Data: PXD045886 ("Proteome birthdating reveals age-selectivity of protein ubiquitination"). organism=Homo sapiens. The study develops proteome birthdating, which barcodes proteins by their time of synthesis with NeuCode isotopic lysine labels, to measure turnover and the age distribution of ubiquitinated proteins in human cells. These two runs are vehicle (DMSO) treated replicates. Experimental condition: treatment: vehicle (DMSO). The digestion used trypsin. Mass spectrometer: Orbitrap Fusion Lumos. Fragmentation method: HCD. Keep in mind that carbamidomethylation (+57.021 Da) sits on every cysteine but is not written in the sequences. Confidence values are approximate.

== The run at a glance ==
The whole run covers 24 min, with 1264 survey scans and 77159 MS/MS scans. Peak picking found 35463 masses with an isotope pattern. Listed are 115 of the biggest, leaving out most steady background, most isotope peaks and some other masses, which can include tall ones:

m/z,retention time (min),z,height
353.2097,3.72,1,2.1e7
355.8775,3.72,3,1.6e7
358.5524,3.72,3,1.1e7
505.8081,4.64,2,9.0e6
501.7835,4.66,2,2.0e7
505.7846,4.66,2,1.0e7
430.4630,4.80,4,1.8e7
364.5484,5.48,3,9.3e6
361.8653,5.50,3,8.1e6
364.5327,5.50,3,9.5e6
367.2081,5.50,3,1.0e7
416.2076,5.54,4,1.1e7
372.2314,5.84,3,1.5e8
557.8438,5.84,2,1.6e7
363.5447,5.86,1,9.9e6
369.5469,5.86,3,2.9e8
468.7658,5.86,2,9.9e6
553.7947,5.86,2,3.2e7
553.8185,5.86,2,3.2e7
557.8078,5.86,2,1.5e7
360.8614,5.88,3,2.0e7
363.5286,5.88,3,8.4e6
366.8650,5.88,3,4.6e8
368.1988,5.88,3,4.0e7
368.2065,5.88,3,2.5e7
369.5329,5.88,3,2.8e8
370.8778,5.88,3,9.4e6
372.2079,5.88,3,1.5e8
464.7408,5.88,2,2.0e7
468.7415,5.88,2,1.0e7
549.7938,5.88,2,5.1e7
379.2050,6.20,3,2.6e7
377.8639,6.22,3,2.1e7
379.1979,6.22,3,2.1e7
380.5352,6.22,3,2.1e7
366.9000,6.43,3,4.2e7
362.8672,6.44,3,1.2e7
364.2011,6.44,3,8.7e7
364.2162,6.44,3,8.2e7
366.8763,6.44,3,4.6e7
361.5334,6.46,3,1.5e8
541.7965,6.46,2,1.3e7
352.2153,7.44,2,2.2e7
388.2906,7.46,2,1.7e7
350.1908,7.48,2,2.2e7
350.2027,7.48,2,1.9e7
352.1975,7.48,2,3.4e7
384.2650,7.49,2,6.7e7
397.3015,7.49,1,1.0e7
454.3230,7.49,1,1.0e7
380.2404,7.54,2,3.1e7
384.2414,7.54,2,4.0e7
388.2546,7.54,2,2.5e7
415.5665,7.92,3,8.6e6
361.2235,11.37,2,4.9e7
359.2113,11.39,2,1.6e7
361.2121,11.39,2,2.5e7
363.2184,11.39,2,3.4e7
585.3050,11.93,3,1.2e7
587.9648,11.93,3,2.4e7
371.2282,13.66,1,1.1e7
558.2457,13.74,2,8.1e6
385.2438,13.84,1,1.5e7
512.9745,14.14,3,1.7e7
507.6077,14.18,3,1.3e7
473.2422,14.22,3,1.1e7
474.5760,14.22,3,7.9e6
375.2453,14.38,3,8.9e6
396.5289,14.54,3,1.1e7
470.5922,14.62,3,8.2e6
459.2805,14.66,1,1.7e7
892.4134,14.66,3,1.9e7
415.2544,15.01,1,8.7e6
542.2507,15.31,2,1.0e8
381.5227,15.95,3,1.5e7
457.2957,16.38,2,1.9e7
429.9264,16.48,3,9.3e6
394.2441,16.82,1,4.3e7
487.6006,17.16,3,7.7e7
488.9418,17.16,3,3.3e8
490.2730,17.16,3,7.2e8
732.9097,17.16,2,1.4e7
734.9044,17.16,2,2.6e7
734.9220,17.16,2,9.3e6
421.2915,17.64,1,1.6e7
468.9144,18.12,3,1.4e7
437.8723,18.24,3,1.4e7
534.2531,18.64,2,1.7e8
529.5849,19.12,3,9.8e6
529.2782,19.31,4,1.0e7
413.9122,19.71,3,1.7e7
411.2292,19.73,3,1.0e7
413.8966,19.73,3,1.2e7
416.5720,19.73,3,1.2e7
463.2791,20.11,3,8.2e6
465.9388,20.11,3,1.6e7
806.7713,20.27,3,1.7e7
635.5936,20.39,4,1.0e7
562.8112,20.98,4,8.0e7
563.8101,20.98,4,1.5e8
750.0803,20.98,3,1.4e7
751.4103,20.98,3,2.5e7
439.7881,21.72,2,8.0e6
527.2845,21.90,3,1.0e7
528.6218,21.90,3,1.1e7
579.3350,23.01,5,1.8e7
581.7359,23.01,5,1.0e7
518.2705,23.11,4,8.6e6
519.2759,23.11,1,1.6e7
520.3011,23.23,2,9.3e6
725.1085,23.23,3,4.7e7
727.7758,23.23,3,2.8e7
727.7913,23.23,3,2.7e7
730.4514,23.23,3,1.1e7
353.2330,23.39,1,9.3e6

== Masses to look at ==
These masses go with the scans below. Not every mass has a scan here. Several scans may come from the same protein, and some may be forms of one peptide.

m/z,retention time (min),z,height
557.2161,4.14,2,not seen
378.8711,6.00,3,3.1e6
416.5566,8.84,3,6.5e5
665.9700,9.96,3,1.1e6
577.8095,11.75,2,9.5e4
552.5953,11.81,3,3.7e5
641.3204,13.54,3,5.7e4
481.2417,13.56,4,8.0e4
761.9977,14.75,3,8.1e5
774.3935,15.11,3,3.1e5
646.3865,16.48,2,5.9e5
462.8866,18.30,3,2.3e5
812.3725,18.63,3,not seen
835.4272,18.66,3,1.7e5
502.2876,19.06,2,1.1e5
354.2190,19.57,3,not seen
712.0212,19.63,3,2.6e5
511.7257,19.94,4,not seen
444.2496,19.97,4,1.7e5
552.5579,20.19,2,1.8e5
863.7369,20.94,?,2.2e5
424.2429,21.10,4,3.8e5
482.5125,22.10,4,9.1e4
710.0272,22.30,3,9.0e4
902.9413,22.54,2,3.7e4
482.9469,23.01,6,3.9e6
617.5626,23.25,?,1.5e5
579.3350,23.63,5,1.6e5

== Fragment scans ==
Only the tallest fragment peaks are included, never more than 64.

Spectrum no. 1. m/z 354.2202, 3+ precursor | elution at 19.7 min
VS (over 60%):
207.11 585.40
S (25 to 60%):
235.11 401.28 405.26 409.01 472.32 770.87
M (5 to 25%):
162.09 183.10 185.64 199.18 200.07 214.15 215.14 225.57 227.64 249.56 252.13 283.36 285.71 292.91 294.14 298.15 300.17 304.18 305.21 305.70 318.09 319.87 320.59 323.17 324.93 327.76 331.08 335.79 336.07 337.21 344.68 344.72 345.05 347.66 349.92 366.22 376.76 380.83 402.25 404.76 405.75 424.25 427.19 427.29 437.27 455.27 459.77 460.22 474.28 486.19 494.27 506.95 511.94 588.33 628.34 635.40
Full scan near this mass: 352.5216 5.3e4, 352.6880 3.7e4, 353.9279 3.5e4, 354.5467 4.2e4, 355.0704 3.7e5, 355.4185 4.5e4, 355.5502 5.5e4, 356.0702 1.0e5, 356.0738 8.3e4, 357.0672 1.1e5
Top hit: SFQIIAHLK(+4.03) 0.95
From: Inhibitor of nuclear factor kappa-B kinase-interacting protein (IKBIP, Q70UQ0)
Peak identities: y3 = 401.28, y4 = 472.32, y5 = 585.40, b2 = 235.11, y7-17^2 = 405.26, a2 = 207.11

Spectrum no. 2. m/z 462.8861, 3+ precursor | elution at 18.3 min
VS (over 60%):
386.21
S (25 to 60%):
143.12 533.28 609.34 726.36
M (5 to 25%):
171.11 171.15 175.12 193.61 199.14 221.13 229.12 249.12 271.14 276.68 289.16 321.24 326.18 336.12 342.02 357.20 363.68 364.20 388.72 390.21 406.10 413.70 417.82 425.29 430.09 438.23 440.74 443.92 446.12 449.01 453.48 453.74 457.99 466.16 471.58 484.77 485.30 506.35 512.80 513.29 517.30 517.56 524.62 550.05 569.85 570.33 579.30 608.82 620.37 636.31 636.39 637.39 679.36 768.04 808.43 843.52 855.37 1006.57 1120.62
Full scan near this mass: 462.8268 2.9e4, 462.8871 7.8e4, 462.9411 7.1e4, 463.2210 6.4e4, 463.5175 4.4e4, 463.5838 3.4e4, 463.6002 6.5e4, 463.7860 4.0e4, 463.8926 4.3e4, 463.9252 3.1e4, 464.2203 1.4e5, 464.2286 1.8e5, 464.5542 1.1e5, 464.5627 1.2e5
Top hit: DGYEFK(+114.04)FPNR 0.99
From: Galectin-1 (LGALS1, P09382)
Peak identities: y1 = 175.12, y2 = 289.16, y3 = 386.21, y3^2 = 193.61, y4 = 533.28, y9^2 = 636.31, b3 = 336.12

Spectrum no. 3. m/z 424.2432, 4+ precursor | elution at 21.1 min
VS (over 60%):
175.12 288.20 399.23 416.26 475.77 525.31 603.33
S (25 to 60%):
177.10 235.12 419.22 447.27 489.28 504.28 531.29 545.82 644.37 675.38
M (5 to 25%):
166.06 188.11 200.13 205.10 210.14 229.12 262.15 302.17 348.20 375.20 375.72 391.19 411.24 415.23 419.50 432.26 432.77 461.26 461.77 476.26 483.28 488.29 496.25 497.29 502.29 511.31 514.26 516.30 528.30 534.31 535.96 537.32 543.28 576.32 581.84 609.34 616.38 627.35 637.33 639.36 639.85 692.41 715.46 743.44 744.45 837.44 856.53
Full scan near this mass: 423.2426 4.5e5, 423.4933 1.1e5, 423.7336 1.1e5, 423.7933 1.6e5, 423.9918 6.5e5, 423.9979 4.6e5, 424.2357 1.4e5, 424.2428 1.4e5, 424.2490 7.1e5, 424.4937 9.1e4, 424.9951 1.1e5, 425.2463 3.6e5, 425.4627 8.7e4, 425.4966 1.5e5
Top hit: none found

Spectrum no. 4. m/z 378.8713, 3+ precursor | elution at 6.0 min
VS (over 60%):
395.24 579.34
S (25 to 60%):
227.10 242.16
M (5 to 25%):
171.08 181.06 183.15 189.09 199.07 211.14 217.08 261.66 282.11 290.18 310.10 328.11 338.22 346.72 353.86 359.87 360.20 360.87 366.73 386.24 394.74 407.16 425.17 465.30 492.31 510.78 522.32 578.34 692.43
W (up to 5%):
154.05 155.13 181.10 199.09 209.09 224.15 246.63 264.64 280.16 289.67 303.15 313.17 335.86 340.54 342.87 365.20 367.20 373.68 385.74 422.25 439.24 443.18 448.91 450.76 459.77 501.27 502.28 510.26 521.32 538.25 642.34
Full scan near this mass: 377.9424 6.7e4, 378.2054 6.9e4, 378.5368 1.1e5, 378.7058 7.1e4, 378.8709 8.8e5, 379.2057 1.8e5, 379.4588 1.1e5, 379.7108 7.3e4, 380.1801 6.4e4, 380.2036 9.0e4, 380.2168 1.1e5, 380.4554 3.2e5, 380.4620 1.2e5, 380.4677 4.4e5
Top hit: no peptide assigned

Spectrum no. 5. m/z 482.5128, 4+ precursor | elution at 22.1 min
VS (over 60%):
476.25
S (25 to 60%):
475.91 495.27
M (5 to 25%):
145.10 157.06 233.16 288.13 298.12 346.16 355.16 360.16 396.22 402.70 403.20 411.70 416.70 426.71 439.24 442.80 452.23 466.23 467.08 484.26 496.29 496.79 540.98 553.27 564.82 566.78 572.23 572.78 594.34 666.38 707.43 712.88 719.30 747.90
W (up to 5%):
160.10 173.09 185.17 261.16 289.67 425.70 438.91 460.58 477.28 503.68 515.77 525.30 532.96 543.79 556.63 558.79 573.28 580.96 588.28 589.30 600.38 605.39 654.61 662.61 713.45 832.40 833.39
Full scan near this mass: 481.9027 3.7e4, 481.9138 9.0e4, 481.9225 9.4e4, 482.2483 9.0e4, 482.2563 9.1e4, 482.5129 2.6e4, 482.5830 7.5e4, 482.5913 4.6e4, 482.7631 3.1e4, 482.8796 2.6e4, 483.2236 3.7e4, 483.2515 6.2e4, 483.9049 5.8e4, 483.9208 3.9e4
Top hit: no confident match

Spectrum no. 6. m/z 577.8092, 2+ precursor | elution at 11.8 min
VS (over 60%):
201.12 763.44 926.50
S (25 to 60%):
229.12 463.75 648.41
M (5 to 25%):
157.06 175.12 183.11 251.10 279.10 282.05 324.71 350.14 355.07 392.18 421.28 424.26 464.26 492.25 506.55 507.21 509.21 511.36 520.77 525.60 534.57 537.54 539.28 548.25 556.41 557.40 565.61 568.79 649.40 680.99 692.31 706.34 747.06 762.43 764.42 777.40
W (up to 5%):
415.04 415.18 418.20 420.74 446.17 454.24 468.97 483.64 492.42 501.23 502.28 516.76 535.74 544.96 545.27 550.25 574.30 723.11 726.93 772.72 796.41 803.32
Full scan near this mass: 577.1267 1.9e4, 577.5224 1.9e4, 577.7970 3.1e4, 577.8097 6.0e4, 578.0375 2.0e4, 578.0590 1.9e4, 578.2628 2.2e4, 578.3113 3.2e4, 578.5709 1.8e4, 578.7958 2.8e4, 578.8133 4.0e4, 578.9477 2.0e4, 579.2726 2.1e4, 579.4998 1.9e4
Top hit: no peptide assigned

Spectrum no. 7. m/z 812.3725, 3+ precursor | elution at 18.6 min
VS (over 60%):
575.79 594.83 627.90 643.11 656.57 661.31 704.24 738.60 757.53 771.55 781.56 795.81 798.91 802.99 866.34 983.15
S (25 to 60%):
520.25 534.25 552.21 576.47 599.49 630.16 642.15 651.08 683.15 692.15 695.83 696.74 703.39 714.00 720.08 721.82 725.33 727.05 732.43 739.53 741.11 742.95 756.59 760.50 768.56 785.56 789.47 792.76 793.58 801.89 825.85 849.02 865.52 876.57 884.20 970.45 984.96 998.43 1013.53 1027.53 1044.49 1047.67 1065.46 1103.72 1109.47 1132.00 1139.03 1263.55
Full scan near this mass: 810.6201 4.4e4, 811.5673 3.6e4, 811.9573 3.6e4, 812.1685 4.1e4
Top hit: DAPSLEEVEGHVADGSATEMGTTK(+4.03) 0.35; or EDDSMDLIDSDELLDPEDLKK 0.10
Another sequence also explains some of the peaks.
From: Condensin complex subunit 2 (NCAPH, Q15003), if the peptide is right
Peak identities (best match): b9 = 970.45, b14^2 = 725.33, y14-18^2 = 695.83

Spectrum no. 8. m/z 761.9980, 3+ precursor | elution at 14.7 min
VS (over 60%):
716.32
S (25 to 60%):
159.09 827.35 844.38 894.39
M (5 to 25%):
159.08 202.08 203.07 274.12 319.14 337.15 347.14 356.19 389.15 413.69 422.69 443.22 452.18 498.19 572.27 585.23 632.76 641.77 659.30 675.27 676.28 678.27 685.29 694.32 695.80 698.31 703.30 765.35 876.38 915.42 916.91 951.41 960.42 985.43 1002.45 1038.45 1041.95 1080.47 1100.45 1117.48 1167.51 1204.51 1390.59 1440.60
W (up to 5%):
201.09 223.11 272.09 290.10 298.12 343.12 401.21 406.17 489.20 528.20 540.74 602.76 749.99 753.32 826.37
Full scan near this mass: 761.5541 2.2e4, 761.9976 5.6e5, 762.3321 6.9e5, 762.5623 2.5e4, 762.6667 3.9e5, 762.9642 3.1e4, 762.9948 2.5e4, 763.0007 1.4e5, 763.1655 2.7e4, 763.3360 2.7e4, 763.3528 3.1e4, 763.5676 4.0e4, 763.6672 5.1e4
Top hit: GGSYSK(+114.04)AEWSDSAQGSESHSL 0.99
From: HLA class I histocompatibility antigen, alpha chain E (HLA-E, P13747)
Peak identities: y3 = 356.19, y4 = 443.22, y5 = 572.27, y6 = 659.30, y7 = 716.32, y8 = 844.38, y8^2 = 422.69, y9 = 915.42, y10 = 1002.45, y11 = 1117.48, y12 = 1204.51, y12^2 = 602.76, y13 = 1390.59, y13^2 = 695.80, y16^2 = 916.91, y17^2 = 960.42, y18^2 = 1041.95, b3 = 202.08, b5 = 452.18, b6 = 694.32, b7 = 765.35, b8 = 894.39, b9 = 1080.47, b9^2 = 540.74, b10 = 1167.51, b11^2 = 641.77, b12^2 = 685.29, b13 = 1440.60, y7-18 = 698.31, y8-18 = 826.37, y8-17 = 827.35, y8-18^2 = 413.69, y10-17 = 985.43, y11-17 = 1100.45, y17-18^2 = 951.41, b4-18 = 347.14, b8-18 = 876.38, b11-18^2 = 632.76, b12-18^2 = 676.28, internal SA = 159.08, internal AE = 201.09, internal SD = 203.07, internal SDS-18 = 272.09, internal WS = 274.12, internal SDS = 290.10, internal WSD = 389.15, internal SK(+114.04)A = 401.21, imm(W) = 159.09

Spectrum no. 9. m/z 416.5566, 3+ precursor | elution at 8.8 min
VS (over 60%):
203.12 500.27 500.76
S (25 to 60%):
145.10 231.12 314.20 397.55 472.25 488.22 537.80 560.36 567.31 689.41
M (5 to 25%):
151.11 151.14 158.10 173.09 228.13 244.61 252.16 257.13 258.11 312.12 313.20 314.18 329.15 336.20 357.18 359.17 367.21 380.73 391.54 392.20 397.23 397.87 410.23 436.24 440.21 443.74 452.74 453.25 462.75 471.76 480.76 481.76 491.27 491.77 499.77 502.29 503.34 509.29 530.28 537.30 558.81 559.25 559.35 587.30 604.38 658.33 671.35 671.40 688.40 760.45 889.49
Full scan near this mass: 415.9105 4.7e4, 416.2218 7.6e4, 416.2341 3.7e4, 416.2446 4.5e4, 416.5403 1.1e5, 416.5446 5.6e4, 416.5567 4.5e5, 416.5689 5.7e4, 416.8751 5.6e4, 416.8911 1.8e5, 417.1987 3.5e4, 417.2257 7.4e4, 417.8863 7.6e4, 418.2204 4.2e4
Top hit: no peptide assigned

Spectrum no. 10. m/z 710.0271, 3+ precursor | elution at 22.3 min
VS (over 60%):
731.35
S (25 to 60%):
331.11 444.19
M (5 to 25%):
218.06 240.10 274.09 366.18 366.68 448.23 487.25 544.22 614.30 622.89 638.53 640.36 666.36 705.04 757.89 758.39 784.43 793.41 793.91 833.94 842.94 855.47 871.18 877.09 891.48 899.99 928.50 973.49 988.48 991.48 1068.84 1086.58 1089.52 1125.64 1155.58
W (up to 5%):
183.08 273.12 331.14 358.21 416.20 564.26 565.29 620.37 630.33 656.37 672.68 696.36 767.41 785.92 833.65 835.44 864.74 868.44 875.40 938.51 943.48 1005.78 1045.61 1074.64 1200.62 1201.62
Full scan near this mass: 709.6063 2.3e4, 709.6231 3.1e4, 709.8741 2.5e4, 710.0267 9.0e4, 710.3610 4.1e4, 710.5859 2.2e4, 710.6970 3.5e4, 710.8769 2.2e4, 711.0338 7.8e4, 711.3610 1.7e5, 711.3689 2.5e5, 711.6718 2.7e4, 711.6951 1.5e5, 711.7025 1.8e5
Top hit: (+42.01)-ACGLVASNLNLK(+114.04)PGECLR 0.99
From: Galectin-1 (LGALS1, P09382)
Peak identities: y3 = 448.23, y6 = 731.35, y6^2 = 366.18, y7 = 973.49, y7^2 = 487.25, y8 = 1086.58, y9 = 1200.62, y12^2 = 757.89, y13^2 = 793.41, y14^2 = 842.94, b2 = 274.09, b3 = 331.11, b4 = 444.19, b6 = 614.30, b11 = 1155.58, y14-18^2 = 833.94, a4 = 416.20, internal CG = 218.06, internal ASN = 273.12, internal CGL = 331.14, y13^2 13C = 793.91, y9 13C = 1201.62

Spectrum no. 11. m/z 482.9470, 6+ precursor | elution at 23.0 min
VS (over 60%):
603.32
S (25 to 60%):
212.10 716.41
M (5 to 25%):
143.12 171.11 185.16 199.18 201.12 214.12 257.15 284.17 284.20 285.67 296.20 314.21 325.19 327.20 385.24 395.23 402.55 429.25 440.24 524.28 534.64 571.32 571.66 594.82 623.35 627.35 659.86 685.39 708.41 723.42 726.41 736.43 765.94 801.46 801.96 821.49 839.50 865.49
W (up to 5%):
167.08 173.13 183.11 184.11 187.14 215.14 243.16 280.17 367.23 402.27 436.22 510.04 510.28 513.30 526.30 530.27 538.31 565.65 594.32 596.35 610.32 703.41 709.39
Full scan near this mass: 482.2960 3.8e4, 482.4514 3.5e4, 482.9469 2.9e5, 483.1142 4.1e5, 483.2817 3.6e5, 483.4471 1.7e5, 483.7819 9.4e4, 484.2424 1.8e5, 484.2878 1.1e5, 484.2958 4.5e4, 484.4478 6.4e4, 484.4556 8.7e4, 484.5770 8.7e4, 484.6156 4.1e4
Top hit: VTIAQGGVLPNIQAVLLPK(+114.04)KTESHHK 0.60; or VTIAQGGVLPNIQAVLLPKK(+114.04)TESHHK 0.35
The doubt is over which residue is modified.
From: Histone H2A type 1-B/E (H2AC4, P04908) (or a close relative)
Peak identities (best match): y2 = 284.17, y9^2 = 603.32, y9^3 = 402.55, y10^2 = 659.86, y10^3 = 440.24, y11^2 = 716.41, y12^2 = 765.94, y13^2 = 801.46, y13^3 = 534.64, y14^2 = 865.49, y17^3 = 685.39, b2 = 201.12, b3 = 314.21, b4 = 385.24, b5 = 513.30, b7 = 627.35, b8 = 726.41, b9 = 839.50, y9-18^2 = 594.32, b2-18 = 183.11, b3-18 = 296.20, b4-18 = 367.23, b7-17 = 610.32, b8-18 = 708.41, b8-17 = 709.39, b9-18 = 821.49, a2 = 173.13, internal AV-28 = 143.12, internal AV = 171.11, internal PN-28 = 184.11, internal TI-28 = 187.14, internal PN = 212.10, internal GGV = 214.12, internal TI = 215.14, internal AVL = 284.20, internal LPN = 325.19, internal GGVL = 327.20, internal PNIQA = 524.28, internal PNIQAV = 623.35, y9-18^2 13C = 594.82, y13^2 13C = 801.96

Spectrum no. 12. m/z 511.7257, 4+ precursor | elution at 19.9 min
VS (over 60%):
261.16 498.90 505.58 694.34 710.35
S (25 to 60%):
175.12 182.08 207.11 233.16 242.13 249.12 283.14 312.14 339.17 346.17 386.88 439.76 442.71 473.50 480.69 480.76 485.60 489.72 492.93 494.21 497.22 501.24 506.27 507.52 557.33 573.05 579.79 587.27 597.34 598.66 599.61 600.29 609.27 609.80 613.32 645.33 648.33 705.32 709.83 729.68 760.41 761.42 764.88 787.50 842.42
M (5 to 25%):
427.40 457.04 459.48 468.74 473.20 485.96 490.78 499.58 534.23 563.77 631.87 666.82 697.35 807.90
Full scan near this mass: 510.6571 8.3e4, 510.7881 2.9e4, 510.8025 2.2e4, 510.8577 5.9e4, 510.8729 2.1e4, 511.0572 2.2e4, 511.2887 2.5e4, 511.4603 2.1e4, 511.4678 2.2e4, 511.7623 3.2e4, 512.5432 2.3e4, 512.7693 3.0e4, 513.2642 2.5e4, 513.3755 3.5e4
Top hit: not identified

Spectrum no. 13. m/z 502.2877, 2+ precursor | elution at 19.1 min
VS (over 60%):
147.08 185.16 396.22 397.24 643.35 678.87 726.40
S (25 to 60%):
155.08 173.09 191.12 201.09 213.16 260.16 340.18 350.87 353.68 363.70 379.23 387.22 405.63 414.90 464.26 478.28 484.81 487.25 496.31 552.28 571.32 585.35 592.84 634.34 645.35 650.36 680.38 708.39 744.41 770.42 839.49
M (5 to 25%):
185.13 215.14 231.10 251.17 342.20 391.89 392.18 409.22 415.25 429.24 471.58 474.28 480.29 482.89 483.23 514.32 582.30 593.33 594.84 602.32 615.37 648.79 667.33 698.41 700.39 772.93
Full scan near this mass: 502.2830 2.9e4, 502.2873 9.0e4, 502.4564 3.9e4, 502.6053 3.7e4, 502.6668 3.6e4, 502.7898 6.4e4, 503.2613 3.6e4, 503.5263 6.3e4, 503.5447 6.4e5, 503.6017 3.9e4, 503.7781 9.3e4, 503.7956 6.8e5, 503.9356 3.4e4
Top hit: LVTTVTEIAG 0.99
From: Adenylyl cyclase-associated protein 1 (CAP1, Q01518)
Peak identities: y2 = 147.08, y3 = 260.16, b2 = 213.16, b4 = 415.25, b5 = 514.32, b6 = 615.37, b7 = 744.41, b4-18 = 397.24, b5-18 = 496.31, b7-18 = 726.40, b8-18 = 839.49, a2 = 185.16

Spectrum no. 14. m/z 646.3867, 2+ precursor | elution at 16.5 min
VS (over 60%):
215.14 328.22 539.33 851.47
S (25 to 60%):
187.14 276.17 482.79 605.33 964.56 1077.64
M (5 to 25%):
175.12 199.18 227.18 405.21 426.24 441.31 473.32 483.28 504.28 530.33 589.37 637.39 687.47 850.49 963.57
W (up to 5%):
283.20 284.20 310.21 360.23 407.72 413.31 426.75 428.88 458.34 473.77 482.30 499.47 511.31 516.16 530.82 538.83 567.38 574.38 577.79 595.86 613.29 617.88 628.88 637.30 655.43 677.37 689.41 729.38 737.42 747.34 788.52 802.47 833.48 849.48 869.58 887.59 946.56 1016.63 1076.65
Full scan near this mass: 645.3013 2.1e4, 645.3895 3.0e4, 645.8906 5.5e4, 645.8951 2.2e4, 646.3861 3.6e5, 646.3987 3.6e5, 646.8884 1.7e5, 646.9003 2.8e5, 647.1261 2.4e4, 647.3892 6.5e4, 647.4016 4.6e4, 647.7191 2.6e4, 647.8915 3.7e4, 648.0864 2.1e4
Top hit: ITLNLPASTPVR(+10.01) 0.80
From: Ubiquitin carboxyl-terminal hydrolase 47 (USP47, Q96K76), if the peptide is right
Peak identities: y2 = 284.20, y4 = 482.30, y7 = 737.42, y8 = 850.49, y9 = 964.56, y9^2 = 482.79, y10 = 1077.64, y10^2 = 539.33, b2 = 215.14, b3 = 328.22, y8-17 = 833.48, y9-18 = 946.56, y9-18^2 = 473.77, y10-18^2 = 530.33, y10-17^2 = 530.82, b3-18 = 310.21, a2 = 187.14, parent-18^2 = 637.39

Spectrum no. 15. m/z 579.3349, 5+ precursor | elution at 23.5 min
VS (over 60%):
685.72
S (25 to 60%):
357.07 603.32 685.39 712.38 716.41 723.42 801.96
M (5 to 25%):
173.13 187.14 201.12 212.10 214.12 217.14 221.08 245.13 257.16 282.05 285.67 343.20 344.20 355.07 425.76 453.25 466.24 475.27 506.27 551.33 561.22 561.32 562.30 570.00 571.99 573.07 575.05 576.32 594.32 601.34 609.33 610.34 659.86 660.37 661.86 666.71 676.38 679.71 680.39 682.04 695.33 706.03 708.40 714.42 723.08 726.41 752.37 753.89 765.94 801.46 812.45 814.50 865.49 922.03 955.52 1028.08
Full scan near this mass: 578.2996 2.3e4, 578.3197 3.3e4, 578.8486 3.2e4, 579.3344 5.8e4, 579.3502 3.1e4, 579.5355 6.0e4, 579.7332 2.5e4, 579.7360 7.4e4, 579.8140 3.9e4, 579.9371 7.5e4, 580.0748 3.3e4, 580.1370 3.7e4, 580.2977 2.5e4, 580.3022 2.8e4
Top hit: VTIAQGGVLPNIQAVLLPKKTESHHK(+114.04) 0.70; or VTIAQGGVLPNIQAVLLPK(+114.04)KTESHHK 0.10; or VTIAQGGVLPNIQAVLLPKK(+114.04)TESHHK 0.10
The doubt is over which residue is modified.
From: Histone H2A type 1-B/E (H2AC4, P04908) (or a close relative)
Peak identities (best match): y9^2 = 603.32, y10^2 = 659.86, y11^2 = 716.41, y12^2 = 765.94, y13^2 = 801.46, y14^2 = 865.49, y15^2 = 922.03, y17^3 = 685.39, y18^3 = 723.08, b2 = 201.12, b8 = 726.41, y9-18^2 = 594.32, b7-18 = 609.33, b8-18 = 708.40, a2 = 173.13, internal GGV = 214.12, internal PNIQ = 453.25, y10^2 13C = 660.37, y17^3 13C = 685.72, y13^2 13C = 801.96

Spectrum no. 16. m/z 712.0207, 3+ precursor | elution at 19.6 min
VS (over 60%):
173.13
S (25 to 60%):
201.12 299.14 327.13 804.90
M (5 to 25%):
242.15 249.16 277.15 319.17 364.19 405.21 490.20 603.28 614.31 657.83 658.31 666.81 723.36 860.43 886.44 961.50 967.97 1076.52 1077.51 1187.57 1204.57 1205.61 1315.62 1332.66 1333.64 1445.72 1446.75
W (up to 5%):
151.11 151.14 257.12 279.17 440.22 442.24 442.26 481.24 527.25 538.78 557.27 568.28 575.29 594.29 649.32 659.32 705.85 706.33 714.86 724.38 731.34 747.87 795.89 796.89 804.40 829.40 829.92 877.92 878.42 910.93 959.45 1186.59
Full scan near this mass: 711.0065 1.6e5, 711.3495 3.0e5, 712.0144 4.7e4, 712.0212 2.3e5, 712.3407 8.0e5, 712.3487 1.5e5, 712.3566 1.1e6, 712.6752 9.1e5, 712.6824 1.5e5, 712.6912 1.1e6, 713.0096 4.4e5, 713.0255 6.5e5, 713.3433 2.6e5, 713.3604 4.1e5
Top hit: unassigned

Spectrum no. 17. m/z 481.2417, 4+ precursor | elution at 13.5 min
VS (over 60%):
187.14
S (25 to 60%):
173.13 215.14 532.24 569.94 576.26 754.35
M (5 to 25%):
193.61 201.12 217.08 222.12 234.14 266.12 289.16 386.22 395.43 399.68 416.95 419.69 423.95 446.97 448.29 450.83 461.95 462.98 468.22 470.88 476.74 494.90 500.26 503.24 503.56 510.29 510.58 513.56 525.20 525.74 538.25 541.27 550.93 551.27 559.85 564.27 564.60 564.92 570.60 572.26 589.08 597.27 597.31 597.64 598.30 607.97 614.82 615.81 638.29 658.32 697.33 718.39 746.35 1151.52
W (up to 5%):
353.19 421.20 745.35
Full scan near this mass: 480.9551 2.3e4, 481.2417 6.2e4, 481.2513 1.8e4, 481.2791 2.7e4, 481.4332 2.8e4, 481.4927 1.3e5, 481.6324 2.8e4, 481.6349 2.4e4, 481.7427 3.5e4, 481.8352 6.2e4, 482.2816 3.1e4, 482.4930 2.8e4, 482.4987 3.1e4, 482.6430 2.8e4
Top hit: TISINK(+114.04)TDGCHAYLSK 0.99
From: Adenylyl cyclase-associated protein 1 (CAP1, Q01518)
Peak identities: y2 = 234.14, y4 = 510.29, y6 = 718.39, y8^2 = 468.22, y9^2 = 525.74, y10 = 1151.52, y10^2 = 576.26, y11^2 = 697.33, y12^2 = 754.35, y12^3 = 503.24, y14^3 = 569.94, b2 = 215.14, y12-18^2 = 745.35, a2 = 187.14, parent-18^4 = 476.74

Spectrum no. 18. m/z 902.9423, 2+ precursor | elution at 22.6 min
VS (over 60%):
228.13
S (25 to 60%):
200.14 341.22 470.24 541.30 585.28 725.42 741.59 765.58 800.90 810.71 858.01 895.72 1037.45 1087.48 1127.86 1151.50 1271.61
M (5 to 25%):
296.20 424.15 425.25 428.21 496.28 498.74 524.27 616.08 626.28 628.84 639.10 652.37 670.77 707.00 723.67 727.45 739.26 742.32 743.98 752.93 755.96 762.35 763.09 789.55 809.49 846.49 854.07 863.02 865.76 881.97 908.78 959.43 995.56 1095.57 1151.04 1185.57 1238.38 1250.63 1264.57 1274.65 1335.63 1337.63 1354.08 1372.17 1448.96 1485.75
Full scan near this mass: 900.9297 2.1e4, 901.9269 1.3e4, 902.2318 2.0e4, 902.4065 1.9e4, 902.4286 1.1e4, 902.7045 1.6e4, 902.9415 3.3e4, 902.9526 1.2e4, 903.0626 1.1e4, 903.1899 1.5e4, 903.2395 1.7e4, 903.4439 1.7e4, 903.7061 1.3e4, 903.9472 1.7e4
Top hit: LNLEAINYM(+15.99)AADGDFK(+4.03) 0.75
From: Galectin-1 (LGALS1, P09382), if the peptide is right
Peak identities: y5 = 585.28, y9 = 1037.45, y10 = 1151.50, y11 = 1264.57, b2 = 228.13, b3 = 341.22, b5 = 541.30, b12 = 1335.63, y12-64 = 1271.61, b5-17 = 524.27, a2 = 200.14, internal NLEA = 428.21

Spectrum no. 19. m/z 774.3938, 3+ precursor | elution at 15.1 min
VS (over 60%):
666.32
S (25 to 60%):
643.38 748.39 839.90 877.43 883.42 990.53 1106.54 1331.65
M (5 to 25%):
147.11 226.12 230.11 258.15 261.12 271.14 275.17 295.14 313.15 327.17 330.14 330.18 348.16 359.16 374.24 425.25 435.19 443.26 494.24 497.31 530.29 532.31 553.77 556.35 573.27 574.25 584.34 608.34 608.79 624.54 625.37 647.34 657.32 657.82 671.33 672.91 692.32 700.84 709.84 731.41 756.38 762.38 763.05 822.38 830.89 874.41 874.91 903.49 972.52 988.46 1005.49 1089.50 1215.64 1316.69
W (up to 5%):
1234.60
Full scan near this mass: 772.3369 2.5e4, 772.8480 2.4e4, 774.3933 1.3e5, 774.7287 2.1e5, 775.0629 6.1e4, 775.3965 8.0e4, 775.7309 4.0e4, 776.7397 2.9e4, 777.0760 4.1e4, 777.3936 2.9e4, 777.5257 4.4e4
Top hit: SK(+114.04)LLSPYSPQTQETDSAVQK 0.99
From: Disco-interacting protein 2 homolog B (DIP2B, Q9P265)
Peak identities: y1 = 147.11, y2 = 275.17, y3 = 374.24, y5 = 532.31, y6 = 647.34, y7 = 748.39, y8 = 877.43, y9 = 1005.49, y10 = 1106.54, y10^2 = 553.77, y11 = 1234.60, y12 = 1331.65, y12^2 = 666.32, y13^2 = 709.84, y15^2 = 839.90, y16^2 = 883.42, b2 = 330.18, b3 = 443.26, b4 = 556.35, b5 = 643.38, b7 = 903.49, b8 = 990.53, b10 = 1215.64, b11 = 1316.69, y2-17 = 258.15, y9-17 = 988.46, y9-18^2 = 494.24, y10-17 = 1089.50, y11-18^2 = 608.79, y12-18^2 = 657.32, y12-17^2 = 657.82, y13-18^2 = 700.84, y15-18^2 = 830.89, y16-18^2 = 874.41, b2-17 = 313.15, b3-18 = 425.25, b5-18 = 625.37, b8-18 = 972.52, internal PQ = 226.12, internal QT = 230.11, internal PY = 261.12, internal PQT = 327.17, internal SPY-18 = 330.14, internal SPY = 348.16, internal TQE = 359.16, internal SPYS = 435.19, internal PYSPQ = 573.27, y16-18^2 13C = 874.91

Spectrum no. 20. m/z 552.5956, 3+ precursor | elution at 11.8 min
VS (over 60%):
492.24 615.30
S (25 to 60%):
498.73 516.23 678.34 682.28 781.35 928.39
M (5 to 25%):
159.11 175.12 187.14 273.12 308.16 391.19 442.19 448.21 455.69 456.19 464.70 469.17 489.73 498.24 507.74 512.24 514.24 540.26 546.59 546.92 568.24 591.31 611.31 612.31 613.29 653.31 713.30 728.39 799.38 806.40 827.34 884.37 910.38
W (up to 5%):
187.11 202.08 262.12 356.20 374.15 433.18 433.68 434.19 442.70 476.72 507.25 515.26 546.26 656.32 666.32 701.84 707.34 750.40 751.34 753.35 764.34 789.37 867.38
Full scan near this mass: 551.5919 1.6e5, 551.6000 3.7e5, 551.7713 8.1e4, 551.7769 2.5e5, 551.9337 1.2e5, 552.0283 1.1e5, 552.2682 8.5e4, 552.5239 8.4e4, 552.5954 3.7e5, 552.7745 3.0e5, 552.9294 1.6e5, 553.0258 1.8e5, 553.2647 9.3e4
Top hit: FNAHGDANTIVCNSK(+8.01) 0.99
From: Galectin-1 (LGALS1, P09382)
Peak identities: y3 = 356.20, y4 = 516.23, y5 = 615.30, y5^2 = 308.16, y6 = 728.39, b2 = 262.12, b7 = 713.30, b8 = 827.34, b9 = 928.39, b9^2 = 464.70, b14^2 = 751.34, y12-18^2 = 653.31, b9-18 = 910.38, b9-18^2 = 455.69, b9-17^2 = 456.19, b10-18^2 = 512.24, parent-18^3 = 546.59, parent-17^3 = 546.92, internal VCN = 374.15

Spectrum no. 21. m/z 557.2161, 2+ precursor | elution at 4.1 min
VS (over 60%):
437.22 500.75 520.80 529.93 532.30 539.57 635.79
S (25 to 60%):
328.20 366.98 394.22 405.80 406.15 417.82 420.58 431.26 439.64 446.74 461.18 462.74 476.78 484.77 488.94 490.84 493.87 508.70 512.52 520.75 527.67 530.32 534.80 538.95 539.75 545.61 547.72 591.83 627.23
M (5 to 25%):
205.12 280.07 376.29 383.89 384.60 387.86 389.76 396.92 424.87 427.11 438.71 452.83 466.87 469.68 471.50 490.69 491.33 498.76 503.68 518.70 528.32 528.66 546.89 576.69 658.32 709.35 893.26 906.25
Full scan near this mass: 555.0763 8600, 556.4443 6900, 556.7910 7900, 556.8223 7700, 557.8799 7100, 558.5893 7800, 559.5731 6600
Top hit: unidentified

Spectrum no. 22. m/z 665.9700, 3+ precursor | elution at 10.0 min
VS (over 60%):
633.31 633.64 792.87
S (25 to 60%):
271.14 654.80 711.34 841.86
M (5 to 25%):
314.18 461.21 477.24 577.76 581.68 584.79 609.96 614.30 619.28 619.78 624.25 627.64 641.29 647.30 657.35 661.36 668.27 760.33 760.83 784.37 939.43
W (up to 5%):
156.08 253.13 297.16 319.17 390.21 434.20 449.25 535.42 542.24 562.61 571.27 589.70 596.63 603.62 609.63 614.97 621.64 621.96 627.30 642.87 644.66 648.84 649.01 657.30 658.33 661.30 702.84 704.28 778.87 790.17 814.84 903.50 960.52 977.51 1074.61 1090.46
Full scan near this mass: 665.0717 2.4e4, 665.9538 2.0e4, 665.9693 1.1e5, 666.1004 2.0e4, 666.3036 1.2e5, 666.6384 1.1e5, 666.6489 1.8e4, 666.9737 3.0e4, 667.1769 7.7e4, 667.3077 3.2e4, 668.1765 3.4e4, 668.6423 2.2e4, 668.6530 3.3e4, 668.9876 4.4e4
Top hit: unknown

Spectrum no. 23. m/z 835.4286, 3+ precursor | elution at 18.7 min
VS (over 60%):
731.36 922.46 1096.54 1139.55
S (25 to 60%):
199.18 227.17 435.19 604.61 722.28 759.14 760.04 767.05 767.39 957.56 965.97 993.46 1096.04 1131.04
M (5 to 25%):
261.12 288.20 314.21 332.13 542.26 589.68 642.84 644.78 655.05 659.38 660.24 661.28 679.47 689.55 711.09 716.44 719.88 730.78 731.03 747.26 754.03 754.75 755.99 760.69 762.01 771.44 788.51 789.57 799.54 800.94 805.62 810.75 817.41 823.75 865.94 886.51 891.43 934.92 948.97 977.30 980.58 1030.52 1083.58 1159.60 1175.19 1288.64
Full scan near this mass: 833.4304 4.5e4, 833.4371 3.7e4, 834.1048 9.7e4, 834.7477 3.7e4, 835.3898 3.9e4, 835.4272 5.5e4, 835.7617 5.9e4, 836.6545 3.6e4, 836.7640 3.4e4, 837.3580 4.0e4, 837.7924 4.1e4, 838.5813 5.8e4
Top hit: LLSPYSPQTQETDSAVQK(+114.04)ELR 0.90
From: Disco-interacting protein 2 homolog B (DIP2B, Q9P265)
Peak identities: y2 = 288.20, y4 = 659.38, y6 = 886.51, y7 = 957.56, y9 = 1159.60, y15^2 = 922.46, y16^2 = 965.97, y18^2 = 1096.04, y18^3 = 731.03, y19^2 = 1139.55, y19^3 = 760.04, b2 = 227.17, b3 = 314.21, y19-17^2 = 1131.04, a2 = 199.18, internal SPYS = 435.19, y18^2 13C = 1096.54

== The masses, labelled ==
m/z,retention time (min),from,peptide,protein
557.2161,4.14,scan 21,no label,-
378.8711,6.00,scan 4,no label,-
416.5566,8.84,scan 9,no label,-
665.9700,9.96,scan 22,no label,-
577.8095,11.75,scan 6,no label,-
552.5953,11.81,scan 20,FNAHGDANTIVCNSK(+8.01),LGALS1
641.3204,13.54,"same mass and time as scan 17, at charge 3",TISINK(+114.04)TDGCHAYLSK,CAP1
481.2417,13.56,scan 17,TISINK(+114.04)TDGCHAYLSK,CAP1
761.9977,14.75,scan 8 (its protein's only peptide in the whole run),GGSYSK(+114.04)AEWSDSAQGSESHSL,HLA-E (rests on one peptide)
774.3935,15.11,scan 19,SK(+114.04)LLSPYSPQTQETDSAVQK,DIP2B
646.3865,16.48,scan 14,ITLNLPASTPVR(+10.01) (uncertain),"USP47, if the peptide is right"
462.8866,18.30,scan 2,DGYEFK(+114.04)FPNR,LGALS1
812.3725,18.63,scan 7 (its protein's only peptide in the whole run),DAPSLEEVEGHVADGSATEMGTTK(+4.03) (only a guess),"NCAPH, if the peptide is right (rests on one peptide)"
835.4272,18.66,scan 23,LLSPYSPQTQETDSAVQK(+114.04)ELR,DIP2B
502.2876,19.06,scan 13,LVTTVTEIAG,CAP1
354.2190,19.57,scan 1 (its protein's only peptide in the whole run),SFQIIAHLK(+4.03),IKBIP (rests on one peptide)
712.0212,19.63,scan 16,no label,-
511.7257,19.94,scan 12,no label,-
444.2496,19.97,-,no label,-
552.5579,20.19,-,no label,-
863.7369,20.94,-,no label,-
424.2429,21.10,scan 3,no label,-
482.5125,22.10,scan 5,no label,-
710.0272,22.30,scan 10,(+42.01)-ACGLVASNLNLK(+114.04)PGECLR,LGALS1
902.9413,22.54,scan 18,LNLEAINYM(+15.99)AADGDFK(+4.03) (uncertain),"LGALS1, if the peptide is right"
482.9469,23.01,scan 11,VTIAQGGVLPNIQAVLLPK(+114.04)KTESHHK (site uncertain),H2AC4 (or a close relative)
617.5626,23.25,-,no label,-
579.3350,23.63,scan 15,VTIAQGGVLPNIQAVLLPKKTESHHK(+114.04) (site uncertain),H2AC4 (or a close relative)

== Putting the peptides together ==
- Scans 2, 10 and 20: 3 peptides of Galectin-1 (LGALS1, P09382). These scans cover residues 2-19, 50-64 and 103-112 of its 135 residues. Scan 18 may belong here too.
- Scans 13 and 17: 2 peptides of Adenylyl cyclase-associated protein 1 (CAP1, Q01518). These scans cover residues 407-422 and 466-475 of its 475 residues.
- Scans 19 and 23: 2 peptides of Disco-interacting protein 2 homolog B (DIP2B, Q9P265). These scans cover residues 46-68 of its 1576 residues.